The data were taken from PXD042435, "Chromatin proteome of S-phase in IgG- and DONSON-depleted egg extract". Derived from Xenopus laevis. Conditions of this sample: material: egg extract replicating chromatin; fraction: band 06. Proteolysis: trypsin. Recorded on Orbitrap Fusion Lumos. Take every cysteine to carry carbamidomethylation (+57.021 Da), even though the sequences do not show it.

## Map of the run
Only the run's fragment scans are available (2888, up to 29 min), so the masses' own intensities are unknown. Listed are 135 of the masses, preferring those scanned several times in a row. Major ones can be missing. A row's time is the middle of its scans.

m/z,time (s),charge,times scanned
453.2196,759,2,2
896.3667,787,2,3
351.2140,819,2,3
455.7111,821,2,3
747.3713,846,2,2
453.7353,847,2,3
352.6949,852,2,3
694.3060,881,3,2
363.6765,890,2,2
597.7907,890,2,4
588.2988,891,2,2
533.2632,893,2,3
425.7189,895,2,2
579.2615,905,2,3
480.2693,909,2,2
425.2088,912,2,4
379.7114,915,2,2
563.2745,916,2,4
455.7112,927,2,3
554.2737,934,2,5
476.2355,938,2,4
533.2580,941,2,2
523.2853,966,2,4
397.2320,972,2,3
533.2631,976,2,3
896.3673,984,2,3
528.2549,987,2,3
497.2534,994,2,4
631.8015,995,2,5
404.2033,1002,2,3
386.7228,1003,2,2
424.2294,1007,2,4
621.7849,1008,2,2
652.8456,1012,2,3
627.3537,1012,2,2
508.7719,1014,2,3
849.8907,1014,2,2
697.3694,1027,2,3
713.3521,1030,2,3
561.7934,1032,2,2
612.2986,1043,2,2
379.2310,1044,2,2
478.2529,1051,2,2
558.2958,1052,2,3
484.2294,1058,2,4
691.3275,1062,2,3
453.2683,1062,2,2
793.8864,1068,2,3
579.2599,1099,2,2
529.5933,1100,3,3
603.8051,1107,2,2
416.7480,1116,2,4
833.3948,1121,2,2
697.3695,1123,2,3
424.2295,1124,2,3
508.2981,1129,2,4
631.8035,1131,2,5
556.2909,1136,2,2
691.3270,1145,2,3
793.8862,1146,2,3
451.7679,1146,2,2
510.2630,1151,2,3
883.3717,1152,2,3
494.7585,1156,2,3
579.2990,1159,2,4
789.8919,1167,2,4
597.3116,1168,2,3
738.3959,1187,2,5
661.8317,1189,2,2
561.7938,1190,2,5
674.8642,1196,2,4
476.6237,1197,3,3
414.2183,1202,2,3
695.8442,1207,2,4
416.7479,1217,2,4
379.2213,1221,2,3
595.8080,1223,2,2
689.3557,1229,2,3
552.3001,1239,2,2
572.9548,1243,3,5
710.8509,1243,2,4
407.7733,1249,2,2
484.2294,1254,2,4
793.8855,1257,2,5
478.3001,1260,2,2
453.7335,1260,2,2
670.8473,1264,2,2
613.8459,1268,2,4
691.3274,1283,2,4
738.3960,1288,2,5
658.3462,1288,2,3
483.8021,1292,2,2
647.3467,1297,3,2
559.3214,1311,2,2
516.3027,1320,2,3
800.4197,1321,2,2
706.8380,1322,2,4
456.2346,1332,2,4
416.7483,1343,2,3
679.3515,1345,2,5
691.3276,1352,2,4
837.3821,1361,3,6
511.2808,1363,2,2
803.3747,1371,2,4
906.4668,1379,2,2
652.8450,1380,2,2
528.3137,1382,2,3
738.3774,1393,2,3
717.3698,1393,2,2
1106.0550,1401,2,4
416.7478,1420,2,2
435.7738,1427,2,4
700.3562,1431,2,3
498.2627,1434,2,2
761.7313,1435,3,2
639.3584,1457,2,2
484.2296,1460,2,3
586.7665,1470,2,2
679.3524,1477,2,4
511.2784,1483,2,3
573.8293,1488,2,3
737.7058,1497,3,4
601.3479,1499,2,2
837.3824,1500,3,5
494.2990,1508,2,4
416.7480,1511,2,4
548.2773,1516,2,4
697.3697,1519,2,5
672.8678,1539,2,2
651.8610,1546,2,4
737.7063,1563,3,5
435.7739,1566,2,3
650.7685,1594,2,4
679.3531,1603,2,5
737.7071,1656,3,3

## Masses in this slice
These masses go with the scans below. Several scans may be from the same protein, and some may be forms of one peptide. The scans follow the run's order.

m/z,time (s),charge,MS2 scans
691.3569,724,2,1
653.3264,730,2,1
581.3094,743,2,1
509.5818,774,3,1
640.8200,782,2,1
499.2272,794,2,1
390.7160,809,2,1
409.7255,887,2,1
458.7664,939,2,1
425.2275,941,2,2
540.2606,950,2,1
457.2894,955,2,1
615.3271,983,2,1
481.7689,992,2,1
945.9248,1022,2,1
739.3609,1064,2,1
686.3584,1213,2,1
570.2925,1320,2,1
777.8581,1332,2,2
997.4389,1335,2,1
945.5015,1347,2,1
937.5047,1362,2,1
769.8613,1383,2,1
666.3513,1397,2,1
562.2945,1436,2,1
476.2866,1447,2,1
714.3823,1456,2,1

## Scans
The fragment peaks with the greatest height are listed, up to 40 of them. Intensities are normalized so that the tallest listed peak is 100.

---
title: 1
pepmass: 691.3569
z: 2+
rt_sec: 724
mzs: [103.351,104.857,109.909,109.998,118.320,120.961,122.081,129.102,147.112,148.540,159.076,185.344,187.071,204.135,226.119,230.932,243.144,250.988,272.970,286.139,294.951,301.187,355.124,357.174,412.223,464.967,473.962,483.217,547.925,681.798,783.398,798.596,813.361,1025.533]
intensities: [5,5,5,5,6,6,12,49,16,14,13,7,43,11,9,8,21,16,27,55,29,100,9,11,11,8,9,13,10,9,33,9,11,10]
What each peak is: 147.112 y1, 204.135 y2, 301.187 y3, 783.398 y7, 1025.533 y9, 187.071 b2, 286.139 b3, 357.174 b4, 129.102 y1-H2O, 412.223 y4-H2O, 159.076 a2, 226.119 internal PQ, 243.144 internal NK, 483.217 internal PQQE
Proposed sequence: GEVANKPQQEPGK
Confidence: very strong
Next best: none close
Source protein: LIM domain and actin binding 1 L homeolog (lima1.L, Q5XH65)

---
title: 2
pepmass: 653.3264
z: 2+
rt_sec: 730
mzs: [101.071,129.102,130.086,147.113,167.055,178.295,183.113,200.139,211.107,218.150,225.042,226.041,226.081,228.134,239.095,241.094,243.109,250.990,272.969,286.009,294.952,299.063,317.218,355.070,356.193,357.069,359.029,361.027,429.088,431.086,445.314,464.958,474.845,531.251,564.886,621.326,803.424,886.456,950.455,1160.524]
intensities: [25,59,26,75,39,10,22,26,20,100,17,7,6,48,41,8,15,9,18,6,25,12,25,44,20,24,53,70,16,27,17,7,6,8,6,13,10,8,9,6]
What each peak is: 147.113 y1, 218.150 y2, 317.218 y3, 445.314 y4, 803.424 y7, 950.455 y8, 228.134 b2, 356.193 b3, 129.102 y1-H2O, 130.086 y1-NH3, 886.456 y8-CH4SO, 531.251 y9-NH3 2+, 211.107 b2-NH3, 200.139 a2, 621.326 p-CH4SO 2+, 101.071 immonium Q
Proposed sequence: LNQM(+15.99)DQDKVAK
Confidence: very strong
Next best: none close
Source protein: DNA replication licensing factor mcm2 (mcm2, P55861)

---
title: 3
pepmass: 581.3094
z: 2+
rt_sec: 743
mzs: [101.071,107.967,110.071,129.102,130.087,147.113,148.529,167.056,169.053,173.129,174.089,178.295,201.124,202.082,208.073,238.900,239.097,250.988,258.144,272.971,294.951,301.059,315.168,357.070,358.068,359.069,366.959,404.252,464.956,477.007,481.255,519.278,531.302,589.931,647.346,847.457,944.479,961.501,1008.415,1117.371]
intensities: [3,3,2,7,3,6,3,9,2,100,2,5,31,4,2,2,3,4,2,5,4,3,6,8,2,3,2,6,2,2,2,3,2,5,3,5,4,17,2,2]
What each peak is: 147.113 y1, 404.252 y3, 519.278 y4, 647.346 y5, 847.457 y7, 961.501 y8, 481.255 y8 2+, 201.124 b2, 315.168 b3, 129.102 y1-H2O, 130.087 y1-NH3, 258.144 y2-H2O, 944.479 y8-NH3, 173.129 a2, 174.089 internal NS-CO, 202.082 internal NS, 101.071 immonium Q
Proposed sequence: TVNSLQDKEK
Confidence: very strong
Next best: none close
Source protein: LIM domain and actin binding 1 L homeolog (lima1.L, Q5XH65)

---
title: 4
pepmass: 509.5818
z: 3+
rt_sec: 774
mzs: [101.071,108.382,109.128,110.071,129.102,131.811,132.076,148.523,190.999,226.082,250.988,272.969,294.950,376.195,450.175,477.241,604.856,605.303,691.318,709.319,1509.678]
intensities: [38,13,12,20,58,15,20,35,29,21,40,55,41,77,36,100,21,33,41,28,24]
What each peak is: 376.195 y3, 477.241 y4, 605.303 y5, 709.319 b6, 450.175 b4-H2O, 226.082 b4-NH3 2+, 691.318 b6-H2O, 101.071 immonium Q, 110.071 immonium H
Proposed sequence: ESNHLQVNQTSNR
Confidence: strong
Next best: none close
Source protein: DNA topoisomerase (top3a.L, Q6GPC0)

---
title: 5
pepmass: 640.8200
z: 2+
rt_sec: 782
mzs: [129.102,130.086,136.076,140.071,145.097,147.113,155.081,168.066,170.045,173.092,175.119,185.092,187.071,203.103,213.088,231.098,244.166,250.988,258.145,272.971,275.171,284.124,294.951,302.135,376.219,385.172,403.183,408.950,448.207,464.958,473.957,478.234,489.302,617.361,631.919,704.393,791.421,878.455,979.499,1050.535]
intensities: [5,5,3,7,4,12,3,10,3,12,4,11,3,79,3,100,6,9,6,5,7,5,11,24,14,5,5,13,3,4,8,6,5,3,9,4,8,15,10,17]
What each peak is: 147.113 y1, 275.171 y2, 376.219 y3, 489.302 y4, 617.361 y5, 704.393 y6, 791.421 y7, 878.455 y8, 979.499 y9, 1050.535 y10, 231.098 b2, 302.135 b3, 403.183 b4, 129.102 y1-H2O, 130.086 y1-NH3, 258.145 y2-NH3, 213.088 b2-H2O, 284.124 b3-H2O, 385.172 b4-H2O, 203.103 a2, 145.097 internal AT-CO, 155.081 internal AT-H2O, 173.092 internal AT
Proposed sequence: TEATSSSQLTQK
Confidence: very strong
Next best: none close
Source protein: a variant or close relative of LIM domain and actin binding 1 L homeolog (lima1.L, Q5XH65)

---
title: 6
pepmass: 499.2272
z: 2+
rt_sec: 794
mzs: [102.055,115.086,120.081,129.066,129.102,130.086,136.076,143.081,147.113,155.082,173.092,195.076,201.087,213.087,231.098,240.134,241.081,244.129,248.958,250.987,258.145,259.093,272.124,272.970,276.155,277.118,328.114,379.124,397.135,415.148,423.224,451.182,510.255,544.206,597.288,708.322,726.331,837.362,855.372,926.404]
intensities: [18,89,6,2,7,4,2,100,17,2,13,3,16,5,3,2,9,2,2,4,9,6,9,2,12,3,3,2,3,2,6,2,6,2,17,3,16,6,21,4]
What each peak is: 147.113 y1, 276.155 y2, 423.224 y3, 510.255 y4, 597.288 y5, 726.331 y6, 855.372 y7, 926.404 y8, 143.081 b2, 272.124 b3, 129.102 y1-H2O, 130.086 y1-NH3, 258.145 y2-H2O, 708.322 y6-H2O, 837.362 y7-H2O, 115.086 a2, 244.129 a3, 173.092 internal AE-CO, 201.087 internal AE, 231.098 internal EE-CO, 241.081 internal EE-H2O, 259.093 internal EE, 277.118 internal FE, 451.182 internal ESSF, 102.055 immonium E, 120.081 immonium F
Proposed sequence: AAEESSFEK
Confidence: very strong
Next best: none close
Source protein: LIM domain and actin binding 1 L homeolog (lima1.L, Q5XH65)

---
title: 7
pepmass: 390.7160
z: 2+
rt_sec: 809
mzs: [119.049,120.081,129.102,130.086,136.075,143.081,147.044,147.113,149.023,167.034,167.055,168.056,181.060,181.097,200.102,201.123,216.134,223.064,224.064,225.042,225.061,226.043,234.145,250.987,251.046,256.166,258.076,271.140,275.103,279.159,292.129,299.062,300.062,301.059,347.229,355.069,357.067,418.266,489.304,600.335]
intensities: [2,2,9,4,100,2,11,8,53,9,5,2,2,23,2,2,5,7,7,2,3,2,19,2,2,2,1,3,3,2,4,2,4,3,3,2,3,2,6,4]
What each peak is: 147.113 y1, 234.145 y2, 347.229 y3, 418.266 y4, 489.304 y5, 292.129 b2, 129.102 y1-H2O, 130.086 y1-NH3, 216.134 y2-H2O, 201.123 y4-NH3 2+, 600.335 y6-NH3, 275.103 b2-NH3, 143.081 internal AA, 200.102 internal QA, 256.166 internal AAL, 271.140 internal QAA, 136.075 immonium Y
Proposed sequence: YQAALSK
Confidence: strong
Next best: none close
Source protein: LIM domain and actin binding 1 L homeolog (lima1.L, Q5XH65)

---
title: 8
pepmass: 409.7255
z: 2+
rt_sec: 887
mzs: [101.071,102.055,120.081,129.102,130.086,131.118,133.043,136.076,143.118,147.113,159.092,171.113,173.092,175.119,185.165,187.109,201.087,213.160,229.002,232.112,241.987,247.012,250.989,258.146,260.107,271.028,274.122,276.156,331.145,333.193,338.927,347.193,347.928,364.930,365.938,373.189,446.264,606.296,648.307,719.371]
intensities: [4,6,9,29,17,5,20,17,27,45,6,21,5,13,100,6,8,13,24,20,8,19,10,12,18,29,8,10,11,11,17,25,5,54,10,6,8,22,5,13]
What each peak is: 147.113 y1, 276.156 y2, 347.193 y3, 446.264 y4, 606.296 y5, 719.371 y6, 213.160 b2, 373.189 b3, 129.102 y1-H2O, 130.086 y1-NH3, 258.146 y2-H2O, 185.165 a2, 331.145 internal CVA, 102.055 immonium E, 133.043 immonium C(cam)
Proposed sequence: VLCVAEK
Confidence: very strong
Next best: none close
Source protein: DNA topoisomerase (top3a.L, Q6GPC0)

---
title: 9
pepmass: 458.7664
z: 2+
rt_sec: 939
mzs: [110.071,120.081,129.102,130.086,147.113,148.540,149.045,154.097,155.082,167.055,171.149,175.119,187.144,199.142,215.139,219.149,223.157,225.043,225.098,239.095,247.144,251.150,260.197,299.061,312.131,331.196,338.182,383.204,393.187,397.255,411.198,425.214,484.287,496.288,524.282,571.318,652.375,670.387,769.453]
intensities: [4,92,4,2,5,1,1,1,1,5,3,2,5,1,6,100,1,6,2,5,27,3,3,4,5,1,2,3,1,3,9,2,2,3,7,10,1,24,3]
What each peak is: 147.113 y1, 260.197 y2, 397.255 y3, 484.287 y4, 571.318 y5, 670.387 y6, 769.453 y7, 247.144 b2, 129.102 y1-H2O, 130.086 y1-NH3, 652.375 y6-H2O, 219.149 a2, 171.149 internal VV-CO, 199.142 internal VV, 223.157 internal HI-CO, 225.098 internal SH, 251.150 internal HI, 312.131 internal SSH, 338.182 internal SHI, 411.198 internal VSSH, 425.214 internal SSHI, 110.071 immonium H, 120.081 immonium F
Proposed sequence: FVVSSHIK
Confidence: very strong
Next best: none close
Source protein: DNA replication licensing factor mcm2 (mcm2, P55861)

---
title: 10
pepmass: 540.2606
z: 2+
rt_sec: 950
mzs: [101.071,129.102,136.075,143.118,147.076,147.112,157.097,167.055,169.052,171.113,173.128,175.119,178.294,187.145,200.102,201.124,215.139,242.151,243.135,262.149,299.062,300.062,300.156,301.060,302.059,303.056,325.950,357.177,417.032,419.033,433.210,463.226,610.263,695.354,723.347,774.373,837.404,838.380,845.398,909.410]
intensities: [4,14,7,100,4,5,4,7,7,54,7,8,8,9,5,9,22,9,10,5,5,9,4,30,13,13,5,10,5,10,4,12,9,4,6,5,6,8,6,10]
What each peak is: 175.119 y1, 262.149 y2, 463.226 y4, 610.263 y5, 723.347 y6, 838.380 y7, 909.410 y8, 171.113 b2, 242.151 b3, 357.177 b4, 774.373 y7-CH4SO, 143.118 a2, 300.156 internal IAD
Proposed sequence: GIADLM(+15.99)SNSR
Confidence: very strong
Next best: none close
Source protein: DNA topoisomerase (top3a.L, Q6GPC0)

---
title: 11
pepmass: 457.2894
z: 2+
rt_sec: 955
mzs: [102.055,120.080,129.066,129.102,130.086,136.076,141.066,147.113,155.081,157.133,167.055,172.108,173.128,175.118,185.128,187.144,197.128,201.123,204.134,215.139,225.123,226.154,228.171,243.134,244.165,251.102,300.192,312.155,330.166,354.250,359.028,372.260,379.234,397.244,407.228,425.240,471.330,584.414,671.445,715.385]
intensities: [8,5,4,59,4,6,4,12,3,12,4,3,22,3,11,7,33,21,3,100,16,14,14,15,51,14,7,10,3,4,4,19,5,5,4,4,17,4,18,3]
What each peak is: 147.113 y1, 244.165 y2, 372.260 y3, 471.330 y4, 584.414 y5, 671.445 y6, 243.134 b2, 330.166 b3, 129.102 y1-H2O, 130.086 y1-NH3, 226.154 y2-H2O, 354.250 y3-H2O, 225.123 b2-H2O, 312.155 b3-H2O, 425.240 b4-H2O, 102.055 a1, 215.139 a2, 173.128 internal LS-CO, 201.123 internal LS, 228.171 internal VK, 300.192 internal SLV
Proposed sequence: ELSLVKPK
Confidence: very strong
Next best: none close
Source protein: LIM domain and actin binding 1 L homeolog (lima1.L, Q5XH65)

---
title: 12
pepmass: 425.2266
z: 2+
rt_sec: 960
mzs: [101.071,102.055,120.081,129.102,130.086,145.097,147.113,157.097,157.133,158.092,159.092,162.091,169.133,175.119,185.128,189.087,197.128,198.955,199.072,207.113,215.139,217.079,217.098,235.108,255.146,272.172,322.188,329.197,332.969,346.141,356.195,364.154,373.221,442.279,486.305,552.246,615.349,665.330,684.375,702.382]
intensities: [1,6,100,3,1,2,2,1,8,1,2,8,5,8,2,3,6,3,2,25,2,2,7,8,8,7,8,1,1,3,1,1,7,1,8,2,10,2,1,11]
What each peak is: 175.119 y1, 272.172 y2, 373.221 y3, 486.305 y4, 615.349 y5, 702.382 y6, 235.108 b2, 364.154 b3, 158.092 y1-NH3, 255.146 y2-NH3, 356.195 y3-NH3, 684.375 y6-H2O, 217.098 b2-H2O, 346.141 b3-H2O, 207.113 a2, 197.128 internal IT-H2O, 215.139 internal IT, 102.055 immonium E, 120.081 immonium F
Proposed sequence: FSEITPR
Confidence: very strong
Next best: none close
Source protein: DNA topoisomerase (top3a.L, Q6GPC0)

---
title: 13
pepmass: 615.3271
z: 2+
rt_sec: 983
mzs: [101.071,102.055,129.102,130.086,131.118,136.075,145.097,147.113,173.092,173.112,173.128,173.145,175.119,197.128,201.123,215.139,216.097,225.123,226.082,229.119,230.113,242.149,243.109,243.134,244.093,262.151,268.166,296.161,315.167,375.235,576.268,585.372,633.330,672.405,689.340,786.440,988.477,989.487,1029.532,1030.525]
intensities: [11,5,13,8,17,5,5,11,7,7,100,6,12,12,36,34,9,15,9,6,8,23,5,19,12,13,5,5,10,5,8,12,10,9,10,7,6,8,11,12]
What each peak is: 175.119 y1, 262.151 y2, 375.235 y3, 585.372 y5, 672.405 y6, 786.440 y7, 1029.532 y9, 201.123 b2, 315.167 b3, 173.128 a2, 216.097 internal NE-CO, 226.082 internal NE-H2O, 244.093 internal NE, 102.055 immonium E
Proposed sequence: TVNENSPIISR
Confidence: very strong
Next best: none close
Source protein: a variant or close relative of LIM domain and actin binding 1 L homeolog (lima1.L, Q5XH65)

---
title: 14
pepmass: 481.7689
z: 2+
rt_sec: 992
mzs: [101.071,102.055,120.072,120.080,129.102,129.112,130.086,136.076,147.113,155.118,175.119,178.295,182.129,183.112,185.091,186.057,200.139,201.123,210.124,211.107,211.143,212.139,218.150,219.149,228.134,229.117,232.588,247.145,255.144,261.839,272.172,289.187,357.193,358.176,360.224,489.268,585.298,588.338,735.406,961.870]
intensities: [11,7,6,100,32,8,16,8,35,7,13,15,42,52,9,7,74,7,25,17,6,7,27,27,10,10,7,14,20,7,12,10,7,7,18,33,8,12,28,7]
What each peak is: 147.113 y1, 218.150 y2, 289.187 y3, 360.224 y4, 489.268 y5, 588.338 y6, 735.406 y7, 228.134 b2, 129.102 y1-H2O, 130.086 y1-NH3, 201.123 y2-NH3, 210.124 b2-H2O, 211.107 b2-NH3, 357.193 b3-H2O, 358.176 b3-NH3, 585.298 b5-H2O, 101.071 a1, 200.139 a2, 219.149 internal VF-CO, 229.117 internal VE, 247.145 internal VF, 102.055 immonium E, 120.080 immonium F
Proposed sequence: QVFVEAAAK
Confidence: very strong
Next best: none close
Source protein: DNA topoisomerase (top3a.L, Q6GPC0)

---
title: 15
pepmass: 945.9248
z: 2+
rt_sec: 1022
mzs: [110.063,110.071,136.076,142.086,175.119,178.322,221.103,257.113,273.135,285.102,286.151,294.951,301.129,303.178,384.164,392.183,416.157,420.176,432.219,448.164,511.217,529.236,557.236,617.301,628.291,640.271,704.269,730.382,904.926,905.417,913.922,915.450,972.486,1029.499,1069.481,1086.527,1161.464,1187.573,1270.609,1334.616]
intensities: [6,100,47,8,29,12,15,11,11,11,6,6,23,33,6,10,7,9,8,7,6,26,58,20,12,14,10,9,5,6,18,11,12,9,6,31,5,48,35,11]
What each peak is: 175.119 y1, 303.178 y2, 432.219 y3, 617.301 y5, 730.382 y6, 972.486 y9, 1029.499 y10, 1086.527 y11, 1187.573 y12, 1334.616 y13, 142.086 b1, 257.113 b2, 420.176 b3, 557.236 b4, 704.269 b5, 1161.464 b11, 286.151 y2-NH3, 1270.609 y13-CH4SO, 640.271 b5-CH4SO, 392.183 a3, 529.236 a4, 913.922 p-CH4SO 2+, 273.135 internal YH-CO, 285.102 internal HM(+15.99), 301.129 internal YH, 416.157 internal DYH, 448.164 internal YHM(+15.99), 110.071 immonium H, 136.076 immonium Y
Proposed sequence: (+42.01)-VDYHM(+15.99)TGGGGQLGQEQR
Confidence: very strong
Next best: none close
Source protein: Uncharacterized protein LOC734930 isoform X1 (actn4.L, A0A8J1LGD2)

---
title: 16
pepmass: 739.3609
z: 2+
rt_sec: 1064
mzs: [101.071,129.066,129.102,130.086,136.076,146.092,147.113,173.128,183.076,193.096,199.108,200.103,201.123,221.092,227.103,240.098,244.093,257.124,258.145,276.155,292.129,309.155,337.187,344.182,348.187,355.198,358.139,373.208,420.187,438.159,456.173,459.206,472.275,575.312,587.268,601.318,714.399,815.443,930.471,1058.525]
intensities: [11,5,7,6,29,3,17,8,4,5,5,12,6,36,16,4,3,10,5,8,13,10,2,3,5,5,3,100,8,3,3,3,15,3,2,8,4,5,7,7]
What each peak is: 147.113 y1, 276.155 y2, 373.208 y3, 472.275 y4, 601.318 y5, 714.399 y6, 815.443 y7, 930.471 y8, 1058.525 y9, 221.092 b2, 292.129 b3, 420.187 b4, 129.102 y1-H2O, 130.086 y1-NH3, 258.145 y2-H2O, 355.198 y3-H2O, 193.096 a2, 129.066 internal GA, 199.108 internal PE-CO, 200.103 internal AQ, 227.103 internal PE, 244.093 internal QD, 257.124 internal QQ, 344.182 internal TIE, 459.206 internal DTIE, 101.071 immonium Q, 136.076 immonium Y
Proposed sequence: YGAQQDTIEVPEK
Confidence: very strong
Next best: none close
Source protein: DNA replication licensing factor mcm2 (mcm2, P55861)

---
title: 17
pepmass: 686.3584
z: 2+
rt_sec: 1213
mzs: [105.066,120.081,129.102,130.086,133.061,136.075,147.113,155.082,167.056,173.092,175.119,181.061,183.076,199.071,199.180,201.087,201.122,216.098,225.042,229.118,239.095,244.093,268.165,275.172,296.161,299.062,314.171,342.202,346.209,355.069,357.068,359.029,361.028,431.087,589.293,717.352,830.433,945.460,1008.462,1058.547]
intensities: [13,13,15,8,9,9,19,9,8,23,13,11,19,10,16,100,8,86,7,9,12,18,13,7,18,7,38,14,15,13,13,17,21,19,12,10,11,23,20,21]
What each peak is: 147.113 y1, 275.172 y2, 346.209 y3, 589.293 y5, 717.352 y6, 830.433 y7, 945.460 y8, 1058.547 y9, 201.087 b2, 314.171 b3, 129.102 y1-H2O, 130.086 y1-NH3, 183.076 b2-H2O, 296.161 b3-H2O, 173.092 a2, 201.122 internal LD-CO, 216.098 internal NE-CO, 229.118 internal LD, 244.093 internal NE, 342.202 internal ILD
Proposed sequence: EAILDIQNEAQK
Confidence: very strong
Next best: none close
Source protein: a variant or close relative of Uncharacterized protein LOC734930 isoform X1 (actn4.L, A0A8J1LGD2)

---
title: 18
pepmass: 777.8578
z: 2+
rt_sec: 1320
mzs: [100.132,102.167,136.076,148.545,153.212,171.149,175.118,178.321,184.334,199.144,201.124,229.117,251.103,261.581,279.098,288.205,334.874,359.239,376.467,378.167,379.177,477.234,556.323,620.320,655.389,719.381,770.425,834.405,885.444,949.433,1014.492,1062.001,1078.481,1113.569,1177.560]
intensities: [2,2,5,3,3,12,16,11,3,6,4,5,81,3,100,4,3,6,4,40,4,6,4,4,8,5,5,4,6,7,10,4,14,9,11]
What each peak is: 175.118 y1, 288.205 y2, 359.239 y3, 620.320 y5, 719.381 y6, 834.405 y7, 949.433 y8, 1078.481 y9, 1177.560 y10, 279.098 b2, 378.167 b3, 477.234 b4, 556.323 y5-CH4SO, 655.389 y6-CH4SO, 885.444 y8-CH4SO, 251.103 a2, 171.149 internal VV-CO, 199.144 internal VV, 201.124 internal VE-CO, 229.117 internal VE, 136.076 immonium Y
Proposed sequence: DYVVEDDVNM(+15.99)AIR
Confidence: very strong
Next best: none close
Source protein: DNA replication licensing factor mcm2 (mcm2, P55861)

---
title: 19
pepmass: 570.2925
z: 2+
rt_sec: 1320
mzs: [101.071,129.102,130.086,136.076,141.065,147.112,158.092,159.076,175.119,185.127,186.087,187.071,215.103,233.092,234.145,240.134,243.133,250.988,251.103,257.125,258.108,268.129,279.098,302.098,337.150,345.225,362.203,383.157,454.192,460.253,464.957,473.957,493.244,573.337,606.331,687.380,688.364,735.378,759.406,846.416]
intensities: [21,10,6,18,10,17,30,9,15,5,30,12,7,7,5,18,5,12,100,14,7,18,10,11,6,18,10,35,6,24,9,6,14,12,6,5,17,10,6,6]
What each peak is: 147.112 y1, 234.145 y2, 186.087 b2, 257.125 b3, 129.102 y1-H2O, 130.086 y1-NH3, 158.092 a2
Proposed sequence: NAAIM(+15.99)EIFSK
Confidence: strong
Next best: none close
Source protein: LIM domain and actin binding 1 L homeolog (lima1.L, Q5XH65)

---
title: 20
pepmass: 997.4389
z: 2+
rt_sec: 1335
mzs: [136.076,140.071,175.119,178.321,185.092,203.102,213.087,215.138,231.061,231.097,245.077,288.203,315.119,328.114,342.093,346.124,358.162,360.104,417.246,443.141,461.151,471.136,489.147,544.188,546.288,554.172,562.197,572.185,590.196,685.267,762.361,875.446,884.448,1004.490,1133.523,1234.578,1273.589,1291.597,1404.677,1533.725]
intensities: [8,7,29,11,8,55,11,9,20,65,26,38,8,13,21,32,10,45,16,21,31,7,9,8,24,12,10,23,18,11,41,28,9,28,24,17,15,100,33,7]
What each peak is: 175.119 y1, 288.203 y2, 417.246 y3, 546.288 y4, 762.361 y6, 875.446 y7, 1004.490 y8, 1133.523 y9, 1234.578 y10, 1291.597 y11, 1404.677 y12, 1533.725 y13, 231.097 b2, 346.124 b3, 461.151 b4, 590.196 b5, 1273.589 y11-H2O, 213.087 b2-H2O, 328.114 b3-H2O, 443.141 b4-H2O, 572.185 b5-H2O, 685.267 b6-H2O, 203.102 a2, 562.197 a5, 231.061 internal DD, 245.077 internal ED, 342.093 internal EDD-H2O, 358.162 internal DEL, 360.104 internal EDD, 489.147 internal EDDE
Proposed sequence: TEDDELGTEELSEEELR
Confidence: very strong
Next best: none close
Source protein: DNA replication licensing factor mcm7-B (mcm7-b, Q7ZXB1)

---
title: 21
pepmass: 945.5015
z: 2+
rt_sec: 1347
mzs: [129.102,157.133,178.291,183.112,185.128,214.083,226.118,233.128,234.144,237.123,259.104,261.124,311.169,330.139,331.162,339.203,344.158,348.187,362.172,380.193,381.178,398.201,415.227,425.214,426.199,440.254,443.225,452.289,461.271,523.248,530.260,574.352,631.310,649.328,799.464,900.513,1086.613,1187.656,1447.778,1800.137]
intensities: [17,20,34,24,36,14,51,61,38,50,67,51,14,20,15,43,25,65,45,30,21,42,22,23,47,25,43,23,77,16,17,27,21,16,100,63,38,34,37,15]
What each peak is: 234.144 y2, 348.187 y3, 461.271 y4, 574.352 y5, 799.464 y7, 900.513 y8, 1086.613 y10, 1187.656 y11, 1447.778 y13, 185.128 b2, 443.225 b5, 129.102 y1-H2O, 331.162 y3-NH3, 311.169 b4-H2O, 425.214 b5-H2O, 426.199 b5-NH3, 523.248 b6-NH3, 157.133 a2, 415.227 a5, 226.118 internal PQ, 233.128 internal PY-CO, 259.104 internal SGN, 261.124 internal PY, 330.139 internal ASGN, 339.203 internal PQI, 344.158 internal PYT-H2O, 362.172 internal PYT, 452.289 internal PQII
Proposed sequence: LASGNPYTSVTPQIINSK
Confidence: very strong
Next best: none close
Source protein: Uncharacterized protein LOC734930 isoform X1 (actn4.L, A0A8J1LGD2)

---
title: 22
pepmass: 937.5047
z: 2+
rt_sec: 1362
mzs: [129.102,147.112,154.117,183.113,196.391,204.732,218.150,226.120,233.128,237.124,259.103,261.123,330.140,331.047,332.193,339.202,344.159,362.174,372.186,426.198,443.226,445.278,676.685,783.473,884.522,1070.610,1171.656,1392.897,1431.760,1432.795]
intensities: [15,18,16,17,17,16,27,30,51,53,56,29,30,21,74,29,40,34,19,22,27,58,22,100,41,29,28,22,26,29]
What each peak is: 147.112 y1, 218.150 y2, 332.193 y3, 445.278 y4, 783.473 y7, 884.522 y8, 1070.610 y10, 1171.656 y11, 1431.760 y13, 443.226 b5, 129.102 y1-H2O, 426.198 b5-NH3, 226.120 internal PQ, 233.128 internal PY-CO, 259.103 internal SGN, 261.123 internal PY, 330.140 internal ASGN, 339.202 internal PQI
Proposed sequence: LASGNPYTSVTPQIINAK
Confidence: very strong
Next best: none close
Source protein: a variant or close relative of Uncharacterized protein LOC734930 isoform X1 (actn4.L, A0A8J1LGD2)

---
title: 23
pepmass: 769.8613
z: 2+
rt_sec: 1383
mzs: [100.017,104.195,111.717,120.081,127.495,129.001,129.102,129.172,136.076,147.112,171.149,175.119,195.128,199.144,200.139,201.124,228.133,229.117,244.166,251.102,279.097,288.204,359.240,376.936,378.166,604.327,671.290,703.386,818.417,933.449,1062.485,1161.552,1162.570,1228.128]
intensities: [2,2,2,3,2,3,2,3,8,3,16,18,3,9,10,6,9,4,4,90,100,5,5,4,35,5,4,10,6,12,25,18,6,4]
Relative to scan 18, the neutral mass is about 15.99 Da lighter. The peaks in common include that scan's b2, b3, y1, y2 and y3. Moved by the same mass: that scan's y5 to 604.327, y6 to 703.386, y7 to 818.417, y8 to 933.449, y9 to 1062.485.
What each peak is: 175.119 y1, 288.204 y2, 359.240 y3, 604.327 y5, 703.386 y6, 818.417 y7, 933.449 y8, 1062.485 y9, 1161.552 y10, 279.097 b2, 378.166 b3, 251.102 a2, 171.149 internal VV-CO, 199.144 internal VV, 201.124 internal VE-CO, 229.117 internal VE, 136.076 immonium Y
Proposed sequence: DYVVEDDVNMAIR
Confidence: very strong
Next best: none close
Source protein: DNA replication licensing factor mcm2 (mcm2, P55861)

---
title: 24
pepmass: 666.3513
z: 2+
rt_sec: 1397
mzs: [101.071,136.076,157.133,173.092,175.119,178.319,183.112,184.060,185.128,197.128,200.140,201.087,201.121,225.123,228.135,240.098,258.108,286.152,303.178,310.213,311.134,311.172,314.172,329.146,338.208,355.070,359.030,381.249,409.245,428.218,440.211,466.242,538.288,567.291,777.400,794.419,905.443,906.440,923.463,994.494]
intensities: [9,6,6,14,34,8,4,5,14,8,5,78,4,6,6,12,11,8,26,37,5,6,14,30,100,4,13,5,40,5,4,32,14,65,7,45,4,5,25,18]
What each peak is: 175.119 y1, 303.178 y2, 466.242 y3, 567.291 y4, 794.419 y6, 923.463 y7, 994.494 y8, 225.123 b2, 338.208 b3, 409.245 b4, 538.288 b5, 286.152 y2-NH3, 905.443 y7-H2O, 906.440 y7-NH3, 197.128 a2, 310.213 a3, 381.249 a4, 157.133 internal IA-CO, 173.092 internal AE-CO, 185.128 internal IA, 200.140 internal QV-CO, 201.087 internal AE, 228.135 internal QV, 240.098 internal EQ-H2O, 258.108 internal EQ, 311.134 internal AEQ-H2O, 314.172 internal IAE, 329.146 internal AEQ, 101.071 immonium Q, 136.076 immonium Y
Proposed sequence: (-17.03)-QLIAEQVTYQR
Confidence: very strong
Next best: none close
Source protein: DNA replication licensing factor mcm2 (mcm2, P55861)

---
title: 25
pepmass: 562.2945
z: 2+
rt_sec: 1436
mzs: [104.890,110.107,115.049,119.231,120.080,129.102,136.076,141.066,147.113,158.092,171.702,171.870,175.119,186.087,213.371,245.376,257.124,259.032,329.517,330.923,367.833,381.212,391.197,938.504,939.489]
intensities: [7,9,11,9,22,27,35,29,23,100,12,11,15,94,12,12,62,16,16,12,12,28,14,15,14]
Compared with scan 19, the neutral mass is about 16.00 Da lighter. The peaks in common include scan 19's b2, b3 and y1.
What each peak is: 147.113 y1, 381.212 y3, 938.504 y8, 186.087 b2, 257.124 b3, 129.102 y1-H2O, 158.092 a2, 120.080 immonium F
Proposed sequence: NAAIMEIFSK
Confidence: strong
Next best: none close
Source protein: LIM domain and actin binding 1 L homeolog (lima1.L, Q5XH65)

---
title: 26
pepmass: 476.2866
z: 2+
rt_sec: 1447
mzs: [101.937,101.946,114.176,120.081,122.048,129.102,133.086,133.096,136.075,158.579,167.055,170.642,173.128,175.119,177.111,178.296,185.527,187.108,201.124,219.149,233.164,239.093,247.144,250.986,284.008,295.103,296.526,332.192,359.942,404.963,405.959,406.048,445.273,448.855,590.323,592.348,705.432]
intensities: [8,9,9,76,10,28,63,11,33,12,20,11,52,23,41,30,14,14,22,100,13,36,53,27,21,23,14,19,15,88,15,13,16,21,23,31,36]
What each peak is: 332.192 y3, 445.273 y4, 592.348 y5, 705.432 y6, 247.144 b2, 129.102 y1-H2O, 201.124 y2-NH3, 219.149 a2, 120.081 immonium F
Proposed sequence: VFLFLNAK
Confidence: moderate
Next best: none close
Source protein: Nibrin (nbn.L, Q6XV80), if the peptide is right

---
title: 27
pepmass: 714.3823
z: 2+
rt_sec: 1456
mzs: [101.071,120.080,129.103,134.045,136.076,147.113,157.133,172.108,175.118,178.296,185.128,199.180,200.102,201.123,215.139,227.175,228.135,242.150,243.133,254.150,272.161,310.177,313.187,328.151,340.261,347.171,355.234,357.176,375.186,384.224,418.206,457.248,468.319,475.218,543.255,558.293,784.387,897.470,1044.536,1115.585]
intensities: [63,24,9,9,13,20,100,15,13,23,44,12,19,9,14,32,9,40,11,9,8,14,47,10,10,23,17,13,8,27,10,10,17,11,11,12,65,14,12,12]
What each peak is: 147.113 y1, 310.177 y2, 457.248 y3, 558.293 y4, 784.387 y6, 897.470 y7, 1044.536 y8, 1115.585 y9, 185.128 b2, 313.187 b3, 384.224 b4, 129.103 y1-H2O, 157.133 a2, 172.108 internal QA-CO, 200.102 internal QA, 242.150 internal IQ, 328.151 internal PET, 347.171 internal QAF, 475.218 internal PETF, 101.071 immonium Q, 120.080 immonium F, 136.076 immonium Y
Proposed sequence: AIQAFIPETFYK
Confidence: very strong
Next best: none close
Source protein: DNA topoisomerase (top3a.L, Q6GPC0)

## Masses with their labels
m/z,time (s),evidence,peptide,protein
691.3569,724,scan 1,GEVANKPQQEPGK,lima1.L
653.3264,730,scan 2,LNQM(+15.99)DQDKVAK,mcm2
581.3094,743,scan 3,TVNSLQDKEK,lima1.L
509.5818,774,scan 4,ESNHLQVNQTSNR,top3a.L
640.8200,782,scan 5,TEATSSSQLTQK,a variant or close relative of lima1.L
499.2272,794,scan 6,AAEESSFEK,lima1.L
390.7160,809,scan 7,YQAALSK,lima1.L
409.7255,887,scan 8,VLCVAEK,top3a.L
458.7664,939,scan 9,FVVSSHIK,mcm2
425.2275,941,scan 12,FSEITPR,top3a.L
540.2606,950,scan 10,GIADLM(+15.99)SNSR,top3a.L
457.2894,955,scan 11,ELSLVKPK,lima1.L
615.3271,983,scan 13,TVNENSPIISR,a variant or close relative of lima1.L
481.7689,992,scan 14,QVFVEAAAK,top3a.L
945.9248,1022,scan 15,(+42.01)-VDYHM(+15.99)TGGGGQLGQEQR,actn4.L
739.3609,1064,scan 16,YGAQQDTIEVPEK,mcm2
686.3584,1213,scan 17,EAILDIQNEAQK,a variant or close relative of actn4.L
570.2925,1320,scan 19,NAAIM(+15.99)EIFSK,lima1.L
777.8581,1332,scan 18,DYVVEDDVNM(+15.99)AIR,mcm2
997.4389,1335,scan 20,TEDDELGTEELSEEELR,mcm7-b
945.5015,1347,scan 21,LASGNPYTSVTPQIINSK,actn4.L
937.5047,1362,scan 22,LASGNPYTSVTPQIINAK,a variant or close relative of actn4.L
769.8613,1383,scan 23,DYVVEDDVNMAIR,mcm2
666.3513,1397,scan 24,(-17.03)-QLIAEQVTYQR,mcm2
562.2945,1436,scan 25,NAAIMEIFSK,lima1.L
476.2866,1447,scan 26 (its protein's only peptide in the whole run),VFLFLNAK (uncertain),"nbn.L, if the peptide is right (rests on one peptide)"
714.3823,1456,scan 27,AIQAFIPETFYK,top3a.L

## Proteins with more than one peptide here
- Scans 1, 3, 5, 6, 7, 11, 13, 19 and 25: 8 peptides of LIM domain and actin binding 1 L homeolog (lima1.L, Q5XH65) or of its close relatives.
- Scans 2, 9, 16, 18, 23 and 24: 5 peptides of DNA replication licensing factor mcm2 (mcm2, P55861). These scans cover residues 663-670, 717-727, 766-778, 820-830 and 833-845 of its 886 residues.
- Scans 4, 8, 10, 12, 14 and 27: 6 peptides of DNA topoisomerase (top3a.L, Q6GPC0). These scans cover residues 41-47, 53-62, 183-189, 263-274, 620-628 and 771-783 of its 1022 residues.
- Scans 15, 17, 21 and 22: 4 peptides of Uncharacterized protein LOC734930 isoform X1 (actn4.L, A0A8J1LGD2) or of its close relatives.